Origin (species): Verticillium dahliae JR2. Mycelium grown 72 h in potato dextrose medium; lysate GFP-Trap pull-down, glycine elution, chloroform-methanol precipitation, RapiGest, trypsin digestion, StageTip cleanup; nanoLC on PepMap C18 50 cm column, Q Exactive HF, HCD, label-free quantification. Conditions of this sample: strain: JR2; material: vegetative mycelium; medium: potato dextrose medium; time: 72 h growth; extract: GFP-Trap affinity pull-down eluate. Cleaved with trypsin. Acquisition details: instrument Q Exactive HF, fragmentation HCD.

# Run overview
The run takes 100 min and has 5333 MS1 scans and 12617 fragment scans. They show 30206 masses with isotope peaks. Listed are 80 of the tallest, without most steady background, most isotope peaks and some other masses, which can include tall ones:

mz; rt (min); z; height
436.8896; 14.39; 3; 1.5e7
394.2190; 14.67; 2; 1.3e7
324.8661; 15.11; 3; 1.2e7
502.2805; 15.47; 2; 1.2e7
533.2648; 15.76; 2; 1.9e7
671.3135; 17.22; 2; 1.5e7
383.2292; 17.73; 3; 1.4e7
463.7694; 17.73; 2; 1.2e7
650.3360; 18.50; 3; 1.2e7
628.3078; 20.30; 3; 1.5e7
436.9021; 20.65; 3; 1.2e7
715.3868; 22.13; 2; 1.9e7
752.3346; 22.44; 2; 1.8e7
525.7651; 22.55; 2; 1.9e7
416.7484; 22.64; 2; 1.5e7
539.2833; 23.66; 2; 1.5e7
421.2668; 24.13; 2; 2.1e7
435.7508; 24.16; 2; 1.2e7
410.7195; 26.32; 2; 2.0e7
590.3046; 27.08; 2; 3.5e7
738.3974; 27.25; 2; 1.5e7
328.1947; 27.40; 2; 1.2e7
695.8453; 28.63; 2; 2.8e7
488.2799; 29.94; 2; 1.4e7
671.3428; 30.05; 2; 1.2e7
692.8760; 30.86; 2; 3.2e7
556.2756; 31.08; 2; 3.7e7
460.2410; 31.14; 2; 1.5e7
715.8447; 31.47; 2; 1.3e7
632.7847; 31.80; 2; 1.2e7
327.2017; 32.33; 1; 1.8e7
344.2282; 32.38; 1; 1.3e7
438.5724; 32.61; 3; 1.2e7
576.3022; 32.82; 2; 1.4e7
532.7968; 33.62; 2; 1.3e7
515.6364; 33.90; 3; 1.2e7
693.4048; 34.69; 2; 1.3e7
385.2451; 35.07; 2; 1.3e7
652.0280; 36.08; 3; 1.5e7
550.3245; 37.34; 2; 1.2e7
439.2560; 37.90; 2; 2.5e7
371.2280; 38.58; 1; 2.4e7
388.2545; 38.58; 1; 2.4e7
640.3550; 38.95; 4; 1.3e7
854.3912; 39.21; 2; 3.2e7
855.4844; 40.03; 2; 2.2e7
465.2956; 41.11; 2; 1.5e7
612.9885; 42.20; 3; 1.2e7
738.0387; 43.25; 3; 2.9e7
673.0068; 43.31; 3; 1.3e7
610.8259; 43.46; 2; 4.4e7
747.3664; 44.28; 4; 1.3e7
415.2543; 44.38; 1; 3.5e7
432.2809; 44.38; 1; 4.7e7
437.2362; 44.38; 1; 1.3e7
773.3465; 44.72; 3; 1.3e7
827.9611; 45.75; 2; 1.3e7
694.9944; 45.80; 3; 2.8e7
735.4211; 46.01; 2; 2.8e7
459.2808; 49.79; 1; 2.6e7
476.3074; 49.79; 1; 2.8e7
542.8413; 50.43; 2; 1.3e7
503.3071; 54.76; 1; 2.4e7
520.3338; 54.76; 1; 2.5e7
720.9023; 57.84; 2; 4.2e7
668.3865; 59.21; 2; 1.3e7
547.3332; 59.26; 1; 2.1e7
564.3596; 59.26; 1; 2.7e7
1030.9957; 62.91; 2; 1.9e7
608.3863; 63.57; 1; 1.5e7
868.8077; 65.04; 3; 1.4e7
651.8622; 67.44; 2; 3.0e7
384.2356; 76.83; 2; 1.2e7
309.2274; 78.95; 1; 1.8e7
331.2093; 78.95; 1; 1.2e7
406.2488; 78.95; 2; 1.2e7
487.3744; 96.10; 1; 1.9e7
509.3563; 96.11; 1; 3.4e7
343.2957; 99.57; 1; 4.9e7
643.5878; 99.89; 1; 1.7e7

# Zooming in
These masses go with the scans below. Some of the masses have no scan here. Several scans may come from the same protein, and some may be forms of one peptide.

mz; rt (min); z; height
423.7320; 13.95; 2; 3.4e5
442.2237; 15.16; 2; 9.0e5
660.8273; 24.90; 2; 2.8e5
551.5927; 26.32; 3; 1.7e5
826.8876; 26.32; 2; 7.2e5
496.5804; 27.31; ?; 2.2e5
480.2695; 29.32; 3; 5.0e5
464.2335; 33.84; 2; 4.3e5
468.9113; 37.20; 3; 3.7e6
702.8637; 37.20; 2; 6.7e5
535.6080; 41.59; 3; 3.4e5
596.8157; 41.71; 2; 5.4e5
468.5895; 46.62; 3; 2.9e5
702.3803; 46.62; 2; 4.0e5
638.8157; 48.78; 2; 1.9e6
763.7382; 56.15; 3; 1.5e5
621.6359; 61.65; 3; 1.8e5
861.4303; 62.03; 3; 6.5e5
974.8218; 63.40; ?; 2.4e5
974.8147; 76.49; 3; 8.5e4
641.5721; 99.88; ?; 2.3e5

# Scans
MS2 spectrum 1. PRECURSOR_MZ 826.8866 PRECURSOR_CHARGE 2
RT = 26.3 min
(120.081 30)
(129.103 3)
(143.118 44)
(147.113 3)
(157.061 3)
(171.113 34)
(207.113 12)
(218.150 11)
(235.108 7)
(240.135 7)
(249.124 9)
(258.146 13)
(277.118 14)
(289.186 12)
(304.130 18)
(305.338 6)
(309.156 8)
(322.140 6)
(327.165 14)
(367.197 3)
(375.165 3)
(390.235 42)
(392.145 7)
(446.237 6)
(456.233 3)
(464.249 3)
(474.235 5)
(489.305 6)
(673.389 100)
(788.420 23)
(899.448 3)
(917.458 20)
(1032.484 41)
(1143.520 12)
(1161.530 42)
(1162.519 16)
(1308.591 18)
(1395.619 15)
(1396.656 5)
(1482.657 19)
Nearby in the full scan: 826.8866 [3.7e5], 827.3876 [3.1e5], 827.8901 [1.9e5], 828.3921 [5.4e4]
Fragment ions:
ion	m/z
F immonium	120.081
y1-H2O	129.103
a2	143.118
y1	147.113
b2	171.113
int(SF-CO)	207.113
y2	218.150
int(SF)	235.108
b3-H2O	240.135
int(FE-CO)	249.124
b3	258.146
int(FE)	277.118
y3	289.186
int(SSF-H2O)	304.130
int(SSF)	322.140
b4-H2O	327.165
y4	390.235
int(FED)	392.145
b5-H2O	474.235
y5	489.305
y7	673.389
y8	788.420
y9-H2O	899.448
y9	917.458
y10	1032.484
y11-H2O	1143.520
y11	1161.530
y12	1308.591
y13	1395.619
y14	1482.657
Best match: AVSSFEDEDPSVTAAK, confident, 99%
Source protein: Aspartate--tRNA ligase, cytoplasmic (BJF96_g3800, A0A2J8C7E0)

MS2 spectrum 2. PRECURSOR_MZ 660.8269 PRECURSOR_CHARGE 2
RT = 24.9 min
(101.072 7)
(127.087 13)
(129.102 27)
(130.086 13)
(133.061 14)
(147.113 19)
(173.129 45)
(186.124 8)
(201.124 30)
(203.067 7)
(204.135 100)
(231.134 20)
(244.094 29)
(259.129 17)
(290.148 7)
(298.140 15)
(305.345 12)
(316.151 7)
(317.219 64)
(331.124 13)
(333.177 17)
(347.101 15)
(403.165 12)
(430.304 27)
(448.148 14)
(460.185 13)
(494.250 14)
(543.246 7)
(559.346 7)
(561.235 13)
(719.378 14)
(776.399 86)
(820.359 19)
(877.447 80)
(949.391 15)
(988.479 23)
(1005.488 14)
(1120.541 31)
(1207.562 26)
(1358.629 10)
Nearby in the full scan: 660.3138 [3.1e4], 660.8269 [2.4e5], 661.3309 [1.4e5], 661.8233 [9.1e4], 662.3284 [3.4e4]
Fragment ions:
ion	m/z
Q immonium	101.072
y1-H2O	129.102
y1-NH3	130.086
y1	147.113
a2	173.129
y2-H2O	186.124
b2	201.124
int(SD)	203.067
y2	204.135
int(DQ)	244.094
b3-H2O	298.140
b3	316.151
y3	317.219
int(SDQ)	331.124
int(GC[Carbamidomethyl]E)	347.101
int(C[Carbamidomethyl]EI)	403.165
y4	430.304
int(TGC[Carbamidomethyl]E)	448.148
int(GC[Carbamidomethyl]EI)	460.185
y9-H2O^2	494.250
y5	559.346
y6	719.378
y7	776.399
y8	877.447
y9-NH3	988.479
y10	1120.541
y11	1207.562
Best match: LSDQTGC[Carbamidomethyl]EILGK, confident, 99%
Source protein: Cysteine synthase 1 (BJF96_g3152, A0A2J8C8U2)

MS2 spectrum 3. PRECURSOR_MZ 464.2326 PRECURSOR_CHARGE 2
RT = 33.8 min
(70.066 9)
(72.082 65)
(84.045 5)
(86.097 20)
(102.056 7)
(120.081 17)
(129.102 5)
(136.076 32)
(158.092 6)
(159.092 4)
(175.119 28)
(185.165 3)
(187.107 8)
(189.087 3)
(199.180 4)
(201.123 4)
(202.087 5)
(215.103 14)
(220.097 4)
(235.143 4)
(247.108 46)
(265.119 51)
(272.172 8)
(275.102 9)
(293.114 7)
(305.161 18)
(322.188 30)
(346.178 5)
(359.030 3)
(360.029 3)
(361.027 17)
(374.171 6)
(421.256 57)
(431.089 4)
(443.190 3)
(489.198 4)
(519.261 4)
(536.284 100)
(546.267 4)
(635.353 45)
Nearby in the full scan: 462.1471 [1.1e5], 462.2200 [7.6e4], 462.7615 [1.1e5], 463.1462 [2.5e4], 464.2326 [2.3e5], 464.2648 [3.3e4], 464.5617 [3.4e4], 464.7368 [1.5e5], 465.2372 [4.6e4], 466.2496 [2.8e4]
Fragment ions:
ion	m/z
V immonium	72.082
E-H2O immonium	84.045
a1	102.056
F immonium	120.081
Y immonium	136.076
y1-NH3	158.092
y1	175.119
int(VD-CO)	187.107
int(VD)	215.103
a2	265.119
b2-H2O	275.102
b2	293.114
y2-NH3	305.161
y2	322.188
b3-H2O	374.171
y3	421.256
b4-H2O	489.198
y4-NH3	519.261
y4	536.284
y5	635.353
Best match: EYVDVFR, confident, 99%
Source protein: Aspartate--tRNA ligase, cytoplasmic (BJF96_g3800, A0A2J8C7E0)

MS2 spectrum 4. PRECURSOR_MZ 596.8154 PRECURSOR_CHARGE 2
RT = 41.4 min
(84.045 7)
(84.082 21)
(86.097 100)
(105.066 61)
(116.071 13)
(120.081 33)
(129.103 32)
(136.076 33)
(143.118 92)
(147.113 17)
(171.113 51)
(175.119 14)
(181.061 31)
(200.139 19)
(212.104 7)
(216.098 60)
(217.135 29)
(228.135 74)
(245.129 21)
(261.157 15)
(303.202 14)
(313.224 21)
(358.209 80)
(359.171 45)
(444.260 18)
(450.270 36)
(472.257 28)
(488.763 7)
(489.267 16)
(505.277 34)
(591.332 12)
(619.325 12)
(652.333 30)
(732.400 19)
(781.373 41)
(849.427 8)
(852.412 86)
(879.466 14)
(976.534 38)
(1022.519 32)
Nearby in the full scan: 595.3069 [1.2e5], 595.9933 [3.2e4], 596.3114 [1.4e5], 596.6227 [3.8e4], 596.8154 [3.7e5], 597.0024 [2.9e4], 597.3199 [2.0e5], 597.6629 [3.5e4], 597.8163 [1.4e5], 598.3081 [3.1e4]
Fragment ions:
ion	m/z
E-H2O immonium	84.045
K-NH3 immonium	84.082
L/I immonium	86.097
F immonium	120.081
y1-H2O	129.103
a2	143.118
y1	147.113
b2	171.113
a3	200.139
b3	228.135
y3	303.202
y4	450.270
y6	652.333
y7	781.373
y8	852.412
y10	1022.519
Best match: GLGLAESDFGVK, confident, 99%
Source protein: Vacuolar protein sorting-associated protein 17 (BJF96_g3360, A0AA44WNT1)

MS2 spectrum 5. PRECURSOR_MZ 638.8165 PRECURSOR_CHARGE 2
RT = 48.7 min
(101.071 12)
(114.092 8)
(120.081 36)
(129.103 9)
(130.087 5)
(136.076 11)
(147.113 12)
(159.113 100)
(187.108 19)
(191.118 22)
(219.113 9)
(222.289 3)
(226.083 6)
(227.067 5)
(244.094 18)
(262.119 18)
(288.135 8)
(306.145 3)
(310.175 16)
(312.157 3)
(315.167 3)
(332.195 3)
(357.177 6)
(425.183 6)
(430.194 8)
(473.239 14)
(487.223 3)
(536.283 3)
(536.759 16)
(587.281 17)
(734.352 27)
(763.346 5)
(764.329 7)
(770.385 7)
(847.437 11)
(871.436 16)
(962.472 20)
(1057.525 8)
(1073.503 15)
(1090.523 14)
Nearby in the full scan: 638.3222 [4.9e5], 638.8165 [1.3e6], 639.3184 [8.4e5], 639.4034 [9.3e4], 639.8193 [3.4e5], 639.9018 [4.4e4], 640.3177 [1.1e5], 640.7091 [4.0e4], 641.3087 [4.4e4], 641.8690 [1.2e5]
Fragment ions:
ion	m/z
Q immonium	101.071
F immonium	120.081
y1-H2O	129.103
y1-NH3	130.087
Y immonium	136.076
y1	147.113
a2	159.113
b2	187.108
int(QD)	244.094
int(FN)	262.119
y2	310.175
b3	315.167
int(QDI)	357.177
int(FNY)	425.183
b4	430.194
y3	473.239
y8-H2O^2	536.759
y4	587.281
y5	734.352
y6	847.437
y7	962.472
y8-NH3	1073.503
y8	1090.523
Best match: SVQDIFNYYK, confident, 99%
Source protein: Transaldolase (BJF96_g5255, A0A444RSW9)
Probable second peptide in the scan: AFSVTSFGFGQK, 2+, precursor 638.32. Ions: b2 219.113, b3 306.145, y3 332.195, y5 536.283, y7 770.385, y8 871.436

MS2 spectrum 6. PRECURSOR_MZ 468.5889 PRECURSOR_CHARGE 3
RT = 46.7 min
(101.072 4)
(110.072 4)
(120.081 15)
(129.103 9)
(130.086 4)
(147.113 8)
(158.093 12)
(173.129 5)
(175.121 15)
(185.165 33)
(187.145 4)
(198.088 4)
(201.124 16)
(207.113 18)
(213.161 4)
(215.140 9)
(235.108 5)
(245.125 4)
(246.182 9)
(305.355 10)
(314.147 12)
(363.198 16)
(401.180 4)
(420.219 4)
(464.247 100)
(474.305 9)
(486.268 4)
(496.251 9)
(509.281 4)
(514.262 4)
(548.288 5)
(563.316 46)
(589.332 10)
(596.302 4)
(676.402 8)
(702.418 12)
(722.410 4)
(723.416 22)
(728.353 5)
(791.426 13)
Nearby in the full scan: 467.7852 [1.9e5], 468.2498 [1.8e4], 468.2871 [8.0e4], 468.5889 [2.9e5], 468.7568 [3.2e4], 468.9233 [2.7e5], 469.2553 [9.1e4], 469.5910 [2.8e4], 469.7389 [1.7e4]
Fragment ions:
ion	m/z
Q immonium	101.072
a2	158.093
int(SL-CO)	173.129
y1	175.121
int(LV-CO)	185.165
int(SL)	201.124
int(LV)	213.161
y2-NH3	245.125
b3	314.147
y3	363.198
b4	401.180
y4	464.247
a5	486.268
b5-H2O	496.251
b5	514.262
y5	563.316
b6-NH3	596.302
y6	676.402
b7	728.353
y7	791.426
Best match: NAQSLVDLVTTSR, confident, 99%
Source protein: PCI domain-containing protein (BJF96_g430, A0A2J8CGU5)

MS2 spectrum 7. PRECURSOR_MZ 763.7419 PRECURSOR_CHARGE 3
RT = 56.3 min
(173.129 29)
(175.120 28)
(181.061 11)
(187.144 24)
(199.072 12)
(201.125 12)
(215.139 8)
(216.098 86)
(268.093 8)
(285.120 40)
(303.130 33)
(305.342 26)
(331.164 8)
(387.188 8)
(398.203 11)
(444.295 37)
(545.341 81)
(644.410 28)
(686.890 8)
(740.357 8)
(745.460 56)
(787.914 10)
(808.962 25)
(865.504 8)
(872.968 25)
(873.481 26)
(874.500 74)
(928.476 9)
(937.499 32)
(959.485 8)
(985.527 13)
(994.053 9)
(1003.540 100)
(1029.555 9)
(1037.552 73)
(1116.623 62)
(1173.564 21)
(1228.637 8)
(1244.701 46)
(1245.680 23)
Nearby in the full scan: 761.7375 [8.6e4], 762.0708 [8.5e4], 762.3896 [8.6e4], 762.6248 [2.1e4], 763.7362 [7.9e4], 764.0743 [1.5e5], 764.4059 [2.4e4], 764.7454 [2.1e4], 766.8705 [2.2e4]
Fragment ions:
ion	m/z
int(SL-CO)	173.129
y1	175.120
b2-NH3	199.072
int(SL)	201.125
b2	216.098
b3-H2O	285.120
b3	303.130
int(SDK)	331.164
int(SLEG)	387.188
b4-H2O	398.203
y4	444.295
y5	545.341
y6	644.410
y12^2	686.890
y7	745.460
y14^2	787.914
y16^2	872.968
y8	874.500
y17-H2O^2	928.476
y17^2	937.499
y9-H2O	985.527
y18^2	994.053
y9	1003.540
y19^2	1037.552
y10	1116.623
b11	1173.564
y11	1244.701
Best match: SQSLEGLSDKQIEETVTGLVR, probable, 90%
Source protein: Ribosomal protein/NADH dehydrogenase domain-containing protein (VDGE_02511, A0A444RUC0)

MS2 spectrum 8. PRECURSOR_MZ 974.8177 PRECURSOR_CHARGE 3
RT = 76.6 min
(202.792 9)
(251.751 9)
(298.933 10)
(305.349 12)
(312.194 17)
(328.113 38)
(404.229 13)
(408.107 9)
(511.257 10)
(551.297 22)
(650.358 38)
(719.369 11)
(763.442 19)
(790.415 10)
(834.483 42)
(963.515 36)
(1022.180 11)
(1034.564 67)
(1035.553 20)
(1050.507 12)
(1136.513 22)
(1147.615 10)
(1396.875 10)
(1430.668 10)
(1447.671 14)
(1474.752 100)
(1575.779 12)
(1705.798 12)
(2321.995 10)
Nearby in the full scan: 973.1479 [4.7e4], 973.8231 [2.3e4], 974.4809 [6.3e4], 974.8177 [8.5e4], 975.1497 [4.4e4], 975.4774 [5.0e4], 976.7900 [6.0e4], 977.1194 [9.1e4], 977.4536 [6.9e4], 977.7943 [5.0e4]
Fragment ions:
ion	m/z
int(PLT)	312.194
int(PDD)	328.113
y4	404.229
y5	551.297
y6	650.358
b7	719.369
y7	763.442
b8	790.415
y8	834.483
y9	963.515
y10	1034.564
b11	1136.513
b14-NH3	1430.668
b14	1447.671
y14	1474.752
y15	1575.779
Best match: AKADAVYAGC[Carbamidomethyl]EPLTPDDIAEAIVFAASR isolated at M+1, probable, 90%
Source protein: Oxidoreductase (VDGE_01703, A0A444RMF8)

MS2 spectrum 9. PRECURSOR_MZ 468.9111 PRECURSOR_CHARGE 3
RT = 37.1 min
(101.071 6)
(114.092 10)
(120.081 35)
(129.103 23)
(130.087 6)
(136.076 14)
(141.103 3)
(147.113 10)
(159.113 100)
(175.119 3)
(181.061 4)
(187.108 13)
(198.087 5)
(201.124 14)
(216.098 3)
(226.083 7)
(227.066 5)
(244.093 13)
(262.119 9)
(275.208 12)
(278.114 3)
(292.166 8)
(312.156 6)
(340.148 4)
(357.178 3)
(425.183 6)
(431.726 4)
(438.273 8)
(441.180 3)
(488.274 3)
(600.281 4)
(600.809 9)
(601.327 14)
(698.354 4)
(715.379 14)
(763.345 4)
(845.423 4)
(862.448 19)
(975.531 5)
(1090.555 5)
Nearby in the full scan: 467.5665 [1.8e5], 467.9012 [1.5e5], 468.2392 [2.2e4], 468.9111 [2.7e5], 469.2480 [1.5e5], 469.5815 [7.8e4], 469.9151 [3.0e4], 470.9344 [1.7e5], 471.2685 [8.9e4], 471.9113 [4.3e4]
Against scan 5, the neutral mass is about 128.09 Da heavier. Shared peaks include scan 5's b2 and y1. Moved by the same mass: scan 5's y2 to 438.273 (y3 here), y4 to 715.379 (y5 here), y5 to 862.448 (y6 here), y6 to 975.531 (y7 here), y7 to 1090.555 (y8 here).
Fragment ions:
ion	m/z
Q immonium	101.071
F immonium	120.081
y1-H2O	129.103
y1-NH3	130.087
Y immonium	136.076
y1	147.113
a2	159.113
b2	187.108
int(QD-CO)	216.098
int(QD)	244.093
int(FN)	262.119
y2	275.208
int(NY)	278.114
int(YK)	292.166
int(QDI)	357.178
int(FNY)	425.183
y6^2	431.726
y3	438.273
int(NYY)	441.180
y7^2	488.274
y9-H2O^2	600.809
y5-NH3	698.354
y5	715.379
y6-NH3	845.423
y6	862.448
y7	975.531
y8	1090.555
Best match: SVQDIFNYYKK, confident, 99%
Source protein: Transaldolase (BJF96_g5255, A0A444RSW9)

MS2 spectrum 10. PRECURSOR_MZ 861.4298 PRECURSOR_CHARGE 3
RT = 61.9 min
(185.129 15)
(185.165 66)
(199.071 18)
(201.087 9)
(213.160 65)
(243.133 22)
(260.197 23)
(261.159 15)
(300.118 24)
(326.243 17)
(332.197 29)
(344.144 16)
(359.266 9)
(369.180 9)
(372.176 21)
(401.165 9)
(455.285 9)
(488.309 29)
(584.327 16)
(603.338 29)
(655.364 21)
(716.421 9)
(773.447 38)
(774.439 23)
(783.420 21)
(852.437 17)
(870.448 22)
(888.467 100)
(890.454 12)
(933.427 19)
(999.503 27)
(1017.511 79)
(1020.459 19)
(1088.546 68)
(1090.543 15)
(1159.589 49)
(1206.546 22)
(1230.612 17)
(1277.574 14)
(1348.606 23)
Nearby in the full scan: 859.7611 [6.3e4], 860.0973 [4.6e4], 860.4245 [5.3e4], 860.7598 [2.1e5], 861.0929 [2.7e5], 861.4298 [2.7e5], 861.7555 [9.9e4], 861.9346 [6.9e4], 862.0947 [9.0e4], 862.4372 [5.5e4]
Fragment ions:
ion	m/z
a2	185.165
int(EA)	201.087
b2	213.160
int(LE)	243.133
y2	260.197
b3	326.243
int(DEV)	344.144
y3	359.266
int(LEE)	372.176
int(N[Deamidated]GID)	401.165
b4	455.285
y4	488.309
b5	584.327
y5	603.338
b6	655.364
y6	716.421
y7	773.447
b8	783.420
b9-H2O	852.437
b9	870.448
y8	888.467
y9-H2O	999.503
y9	1017.511
y10	1088.546
y11	1159.589
y12	1230.612
Best match: LVLEEAGASYTDTAAAEN[Deamidated]GIDEVLK isolated at M+2, probable, 90%
Source protein: Glutathione S-transferase (BJF96_g5692, A0A2J8C1I6)

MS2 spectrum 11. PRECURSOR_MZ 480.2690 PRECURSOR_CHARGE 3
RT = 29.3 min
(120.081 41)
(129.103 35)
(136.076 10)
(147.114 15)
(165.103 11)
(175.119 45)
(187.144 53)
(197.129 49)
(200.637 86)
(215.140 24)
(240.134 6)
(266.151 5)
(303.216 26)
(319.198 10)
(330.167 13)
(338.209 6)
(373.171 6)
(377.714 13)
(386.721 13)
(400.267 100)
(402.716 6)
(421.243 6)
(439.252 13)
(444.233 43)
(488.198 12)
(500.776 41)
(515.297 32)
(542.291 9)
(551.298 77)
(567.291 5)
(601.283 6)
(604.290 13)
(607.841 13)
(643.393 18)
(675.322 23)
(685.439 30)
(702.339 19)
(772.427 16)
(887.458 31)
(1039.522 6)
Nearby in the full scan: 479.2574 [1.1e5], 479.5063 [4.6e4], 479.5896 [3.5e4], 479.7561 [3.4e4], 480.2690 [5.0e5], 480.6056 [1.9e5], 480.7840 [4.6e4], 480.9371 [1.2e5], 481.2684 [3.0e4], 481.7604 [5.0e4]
Fragment ions:
ion	m/z
y1	175.119
int(LT-CO)	187.144
a2	197.129
y3^2	200.637
int(LT)	215.140
y2	303.216
int(TLD)	330.167
b3	338.209
int(DEK)	373.171
y6-H2O^2	377.714
y6^2	386.721
y3	400.267
b4-H2O	421.243
b4	439.252
y7^2	444.233
int(DEKD)	488.198
y8^2	500.776
y4	515.297
y9-H2O^2	542.291
y9^2	551.298
y10^2	607.841
y5	643.393
y6	772.427
y7	887.458
b9	1039.522
Best match: [Gln->pyro-Glu]-QLLTLDEKDPKR, confident, 99%
Source protein: Uncharacterized protein (BJF96_g8704, A0A2J8BT39)

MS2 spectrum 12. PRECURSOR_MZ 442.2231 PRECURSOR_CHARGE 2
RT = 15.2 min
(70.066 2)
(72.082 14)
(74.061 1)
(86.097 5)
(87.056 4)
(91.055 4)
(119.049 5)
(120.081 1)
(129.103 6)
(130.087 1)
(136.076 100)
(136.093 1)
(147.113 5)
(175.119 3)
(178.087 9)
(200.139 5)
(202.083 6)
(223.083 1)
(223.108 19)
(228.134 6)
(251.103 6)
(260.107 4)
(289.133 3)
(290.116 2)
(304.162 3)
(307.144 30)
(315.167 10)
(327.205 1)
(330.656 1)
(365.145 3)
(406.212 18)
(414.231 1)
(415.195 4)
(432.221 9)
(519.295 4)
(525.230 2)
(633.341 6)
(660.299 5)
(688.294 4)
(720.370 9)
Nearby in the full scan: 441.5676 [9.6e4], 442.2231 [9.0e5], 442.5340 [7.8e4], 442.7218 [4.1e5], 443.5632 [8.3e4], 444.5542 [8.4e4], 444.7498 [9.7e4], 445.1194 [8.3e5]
Fragment ions:
ion	m/z
V immonium	72.082
L/I immonium	86.097
N immonium	87.056
y1-H2O	129.103
y1-NH3	130.087
Y immonium	136.076
y1	147.113
int(NI-CO)	200.139
int(SN)	202.083
a2	223.108
int(NI)	228.134
b2	251.103
int(VC[Carbamidomethyl])	260.107
y2-H2O	289.133
y2-NH3	290.116
y2	307.144
int(SNI)	315.167
int(NIV)	327.205
b3	365.145
y3	406.212
y4	519.295
y5	633.341
y6	720.370
Best match: YSNIVC[Carbamidomethyl]K, confident, 99%
Source protein: 40S ribosomal protein S18 (BJF96_g1810, A0A2J8EQ20)

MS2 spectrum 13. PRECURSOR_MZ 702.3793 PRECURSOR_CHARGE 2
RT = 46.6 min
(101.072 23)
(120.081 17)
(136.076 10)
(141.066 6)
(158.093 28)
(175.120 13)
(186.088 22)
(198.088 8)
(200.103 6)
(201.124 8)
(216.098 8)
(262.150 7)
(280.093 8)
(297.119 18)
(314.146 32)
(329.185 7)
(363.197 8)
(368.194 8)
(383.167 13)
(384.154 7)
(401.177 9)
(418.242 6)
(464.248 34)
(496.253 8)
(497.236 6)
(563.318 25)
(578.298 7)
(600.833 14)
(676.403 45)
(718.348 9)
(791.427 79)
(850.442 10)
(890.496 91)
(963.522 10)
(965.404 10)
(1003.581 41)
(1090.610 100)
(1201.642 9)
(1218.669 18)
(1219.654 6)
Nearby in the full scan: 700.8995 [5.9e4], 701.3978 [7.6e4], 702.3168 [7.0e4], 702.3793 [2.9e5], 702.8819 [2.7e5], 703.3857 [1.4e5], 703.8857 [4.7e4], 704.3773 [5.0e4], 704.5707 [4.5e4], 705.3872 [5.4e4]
Same neutral mass as scan 6, in a different charge state and at about the same time. The peaks in common include scan 6's b3, b4, y1, y3, y4, y5, y6 and y7.
Fragment ions:
ion	m/z
Q immonium	101.072
a2	158.093
y1	175.120
b2	186.088
int(QS-H2O)	198.088
int(AQ)	200.103
int(SL)	201.124
int(QS)	216.098
y2	262.150
b3-NH3	297.119
b3	314.146
int(QSL)	329.185
y3	363.197
b4-H2O	383.167
b4-NH3	384.154
b4	401.177
y4	464.248
b5-H2O	496.253
b5-NH3	497.236
y5	563.318
y11-H2O^2	600.833
y6	676.403
y7	791.427
y8	890.496
y9	1003.581
y10	1090.610
y11-NH3	1201.642
y11	1218.669
Best match: NAQSLVDLVTTSR, confident, 99%
Source protein: PCI domain-containing protein (BJF96_g430, A0A2J8CGU5)

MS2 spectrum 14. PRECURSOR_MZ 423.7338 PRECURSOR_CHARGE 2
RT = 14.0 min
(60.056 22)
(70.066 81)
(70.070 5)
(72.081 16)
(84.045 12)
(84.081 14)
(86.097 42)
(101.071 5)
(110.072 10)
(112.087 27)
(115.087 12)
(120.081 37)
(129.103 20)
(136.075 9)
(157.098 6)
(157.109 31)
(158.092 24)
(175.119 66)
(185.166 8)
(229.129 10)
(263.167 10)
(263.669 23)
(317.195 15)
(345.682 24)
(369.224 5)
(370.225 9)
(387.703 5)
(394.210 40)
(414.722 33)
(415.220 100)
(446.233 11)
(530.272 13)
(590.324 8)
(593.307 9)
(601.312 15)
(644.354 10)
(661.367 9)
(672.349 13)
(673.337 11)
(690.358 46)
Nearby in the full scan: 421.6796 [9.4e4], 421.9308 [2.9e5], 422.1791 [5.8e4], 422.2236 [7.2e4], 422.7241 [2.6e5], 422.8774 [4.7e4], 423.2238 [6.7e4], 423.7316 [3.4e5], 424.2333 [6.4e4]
Fragment ions:
ion	m/z
P immonium	70.066
E-H2O immonium	84.045
R-NH3 immonium	112.087
F immonium	120.081
y1-H2O	157.109
y1-NH3	158.092
y1	175.119
y2-NH3	229.129
y3	317.195
y6^2	345.682
prec-H2O^2	414.722
prec-NH3^2	415.220
y4	446.233
b4	530.272
y5	593.307
b5	601.312
a6	644.354
b6	672.349
y6-NH3	673.337
y6	690.358
Best match: RPFEAAR, confident, 99%
Source protein: Uncharacterized protein (BJF96_g8704, A0A2J8BT39)

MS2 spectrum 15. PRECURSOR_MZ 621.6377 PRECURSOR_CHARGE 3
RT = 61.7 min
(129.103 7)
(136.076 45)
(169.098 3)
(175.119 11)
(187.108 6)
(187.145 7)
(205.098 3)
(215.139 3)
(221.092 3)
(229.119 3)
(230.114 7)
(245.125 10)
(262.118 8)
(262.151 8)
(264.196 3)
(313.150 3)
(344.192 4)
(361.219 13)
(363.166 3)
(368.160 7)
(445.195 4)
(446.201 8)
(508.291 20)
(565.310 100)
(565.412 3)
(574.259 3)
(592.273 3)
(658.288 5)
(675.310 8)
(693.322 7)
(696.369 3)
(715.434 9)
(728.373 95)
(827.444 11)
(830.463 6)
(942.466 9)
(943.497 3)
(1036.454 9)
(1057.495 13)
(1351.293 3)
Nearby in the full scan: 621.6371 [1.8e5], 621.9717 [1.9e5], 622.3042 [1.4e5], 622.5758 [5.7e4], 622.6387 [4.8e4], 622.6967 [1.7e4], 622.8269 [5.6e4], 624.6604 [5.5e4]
Fragment ions:
ion	m/z
Y immonium	136.076
int(VS-H2O)	169.098
y1	175.119
int(VS)	187.108
int(TL-CO)	187.145
int(GF)	205.098
int(TL)	215.139
int(YG)	221.092
int(LD)	229.119
int(TQ)	230.114
y2-NH3	245.125
b2	262.118
y2	262.151
y3-NH3	344.192
y3	361.219
b3	363.166
int(YGF)	368.160
int(TLDD)	445.195
b4-H2O	446.201
y4	508.291
y5	565.310
b5-H2O	574.259
b5	592.273
b6-H2O	675.310
b6	693.322
y6	728.373
y7	827.444
y8	942.466
b9	1036.454
y9	1057.495
Best match: FNTTQTLDDVYGFVSR, confident, 99%
Source protein: UBX domain-containing protein (BJF96_g6096, A0A2J8FST4)

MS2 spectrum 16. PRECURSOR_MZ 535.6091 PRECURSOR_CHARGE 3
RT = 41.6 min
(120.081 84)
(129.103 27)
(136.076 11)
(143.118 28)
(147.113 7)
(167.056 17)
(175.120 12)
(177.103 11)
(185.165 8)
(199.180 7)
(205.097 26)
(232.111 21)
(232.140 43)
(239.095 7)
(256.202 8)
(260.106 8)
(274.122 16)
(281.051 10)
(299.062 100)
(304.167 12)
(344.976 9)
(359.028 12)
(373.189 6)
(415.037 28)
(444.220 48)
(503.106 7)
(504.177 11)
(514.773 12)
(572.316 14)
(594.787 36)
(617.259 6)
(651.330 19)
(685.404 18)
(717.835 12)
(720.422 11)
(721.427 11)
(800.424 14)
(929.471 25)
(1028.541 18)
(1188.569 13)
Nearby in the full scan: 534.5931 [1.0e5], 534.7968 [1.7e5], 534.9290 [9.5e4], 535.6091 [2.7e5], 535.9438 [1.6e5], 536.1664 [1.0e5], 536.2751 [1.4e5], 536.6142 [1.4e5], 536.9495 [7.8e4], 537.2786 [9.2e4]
Fragment ions:
ion	m/z
F immonium	120.081
y1	175.120
a2	177.103
b2	205.097
int(C[Carbamidomethyl]V-CO)	232.111
y2	232.140
int(C[Carbamidomethyl]V)	260.106
int(IC[Carbamidomethyl])	274.122
b3	304.167
int(VIC[Carbamidomethyl])	373.189
y4	444.220
int(C[Carbamidomethyl]VED)	504.177
y9^2	514.773
y5	572.316
y10^2	594.787
y11^2	651.330
y6	685.404
y7	800.424
y8	929.471
y9	1028.541
y10	1188.569
Best match: FGVIC[Carbamidomethyl]VEDLKPDGR, confident, 99%
Source protein: E3 ubiquitin-protein ligase (BJF96_g7077, A0A2J8E5W7)

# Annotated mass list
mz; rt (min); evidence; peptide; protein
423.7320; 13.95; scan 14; RPFEAAR; Uncharacterized protein (A0A2J8BT39)
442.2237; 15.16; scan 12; YSNIVC[Carbamidomethyl]K; 40S ribosomal protein S18 (A0A2J8EQ20)
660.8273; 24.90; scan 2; LSDQTGC[Carbamidomethyl]EILGK; Cysteine synthase 1 (A0A2J8C8U2)
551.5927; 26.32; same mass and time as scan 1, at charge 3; AVSSFEDEDPSVTAAK; Aspartate--tRNA ligase, cytoplasmic (A0A2J8C7E0)
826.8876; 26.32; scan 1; AVSSFEDEDPSVTAAK; Aspartate--tRNA ligase, cytoplasmic (A0A2J8C7E0)
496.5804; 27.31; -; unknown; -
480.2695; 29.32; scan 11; [Gln->pyro-Glu]-QLLTLDEKDPKR; Uncharacterized protein (A0A2J8BT39)
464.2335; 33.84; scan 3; EYVDVFR; Aspartate--tRNA ligase, cytoplasmic (A0A2J8C7E0)
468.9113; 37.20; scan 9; SVQDIFNYYKK; Transaldolase (A0A444RSW9)
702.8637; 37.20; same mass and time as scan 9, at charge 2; SVQDIFNYYKK; Transaldolase (A0A444RSW9)
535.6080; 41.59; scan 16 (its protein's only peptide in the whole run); FGVIC[Carbamidomethyl]VEDLKPDGR; E3 ubiquitin-protein ligase (A0A2J8E5W7) (rests on one peptide)
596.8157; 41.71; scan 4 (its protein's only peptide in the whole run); GLGLAESDFGVK; Vacuolar protein sorting-associated protein 17 (A0AA44WNT1) (rests on one peptide)
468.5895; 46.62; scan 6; NAQSLVDLVTTSR; PCI domain-containing protein (A0A2J8CGU5)
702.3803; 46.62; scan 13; NAQSLVDLVTTSR; PCI domain-containing protein (A0A2J8CGU5)
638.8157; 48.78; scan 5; SVQDIFNYYK; Transaldolase (A0A444RSW9)
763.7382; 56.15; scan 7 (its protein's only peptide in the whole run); SQSLEGLSDKQIEETVTGLVR; Ribosomal protein/NADH dehydrogenase domain-containing protein (A0A444RUC0) (rests on one peptide)
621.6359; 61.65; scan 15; FNTTQTLDDVYGFVSR; UBX domain-containing protein (A0A2J8FST4)
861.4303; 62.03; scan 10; LVLEEAGASYTDTAAAEN[Deamidated]GIDEVLK isolated at M+2; Glutathione S-transferase (A0A2J8C1I6)
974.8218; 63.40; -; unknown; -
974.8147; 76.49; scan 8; AKADAVYAGC[Carbamidomethyl]EPLTPDDIAEAIVFAASR isolated at M+1; Oxidoreductase (A0A444RMF8)
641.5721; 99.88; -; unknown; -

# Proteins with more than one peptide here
- Scans 1 and 3: 2 peptides of Aspartate--tRNA ligase, cytoplasmic (BJF96_g3800, A0A2J8C7E0). These scans cover residues 214-229 and 543-549 of its 591 residues.
- Scans 5 and 9: 2 peptides of Transaldolase (BJF96_g5255, A0A444RSW9). These scans cover residues 206-216 of its 324 residues.
- Scans 11 and 14: 2 peptides of Uncharacterized protein (BJF96_g8704, A0A2J8BT39). These scans cover residues 15-21 and 56-67 of its 191 residues.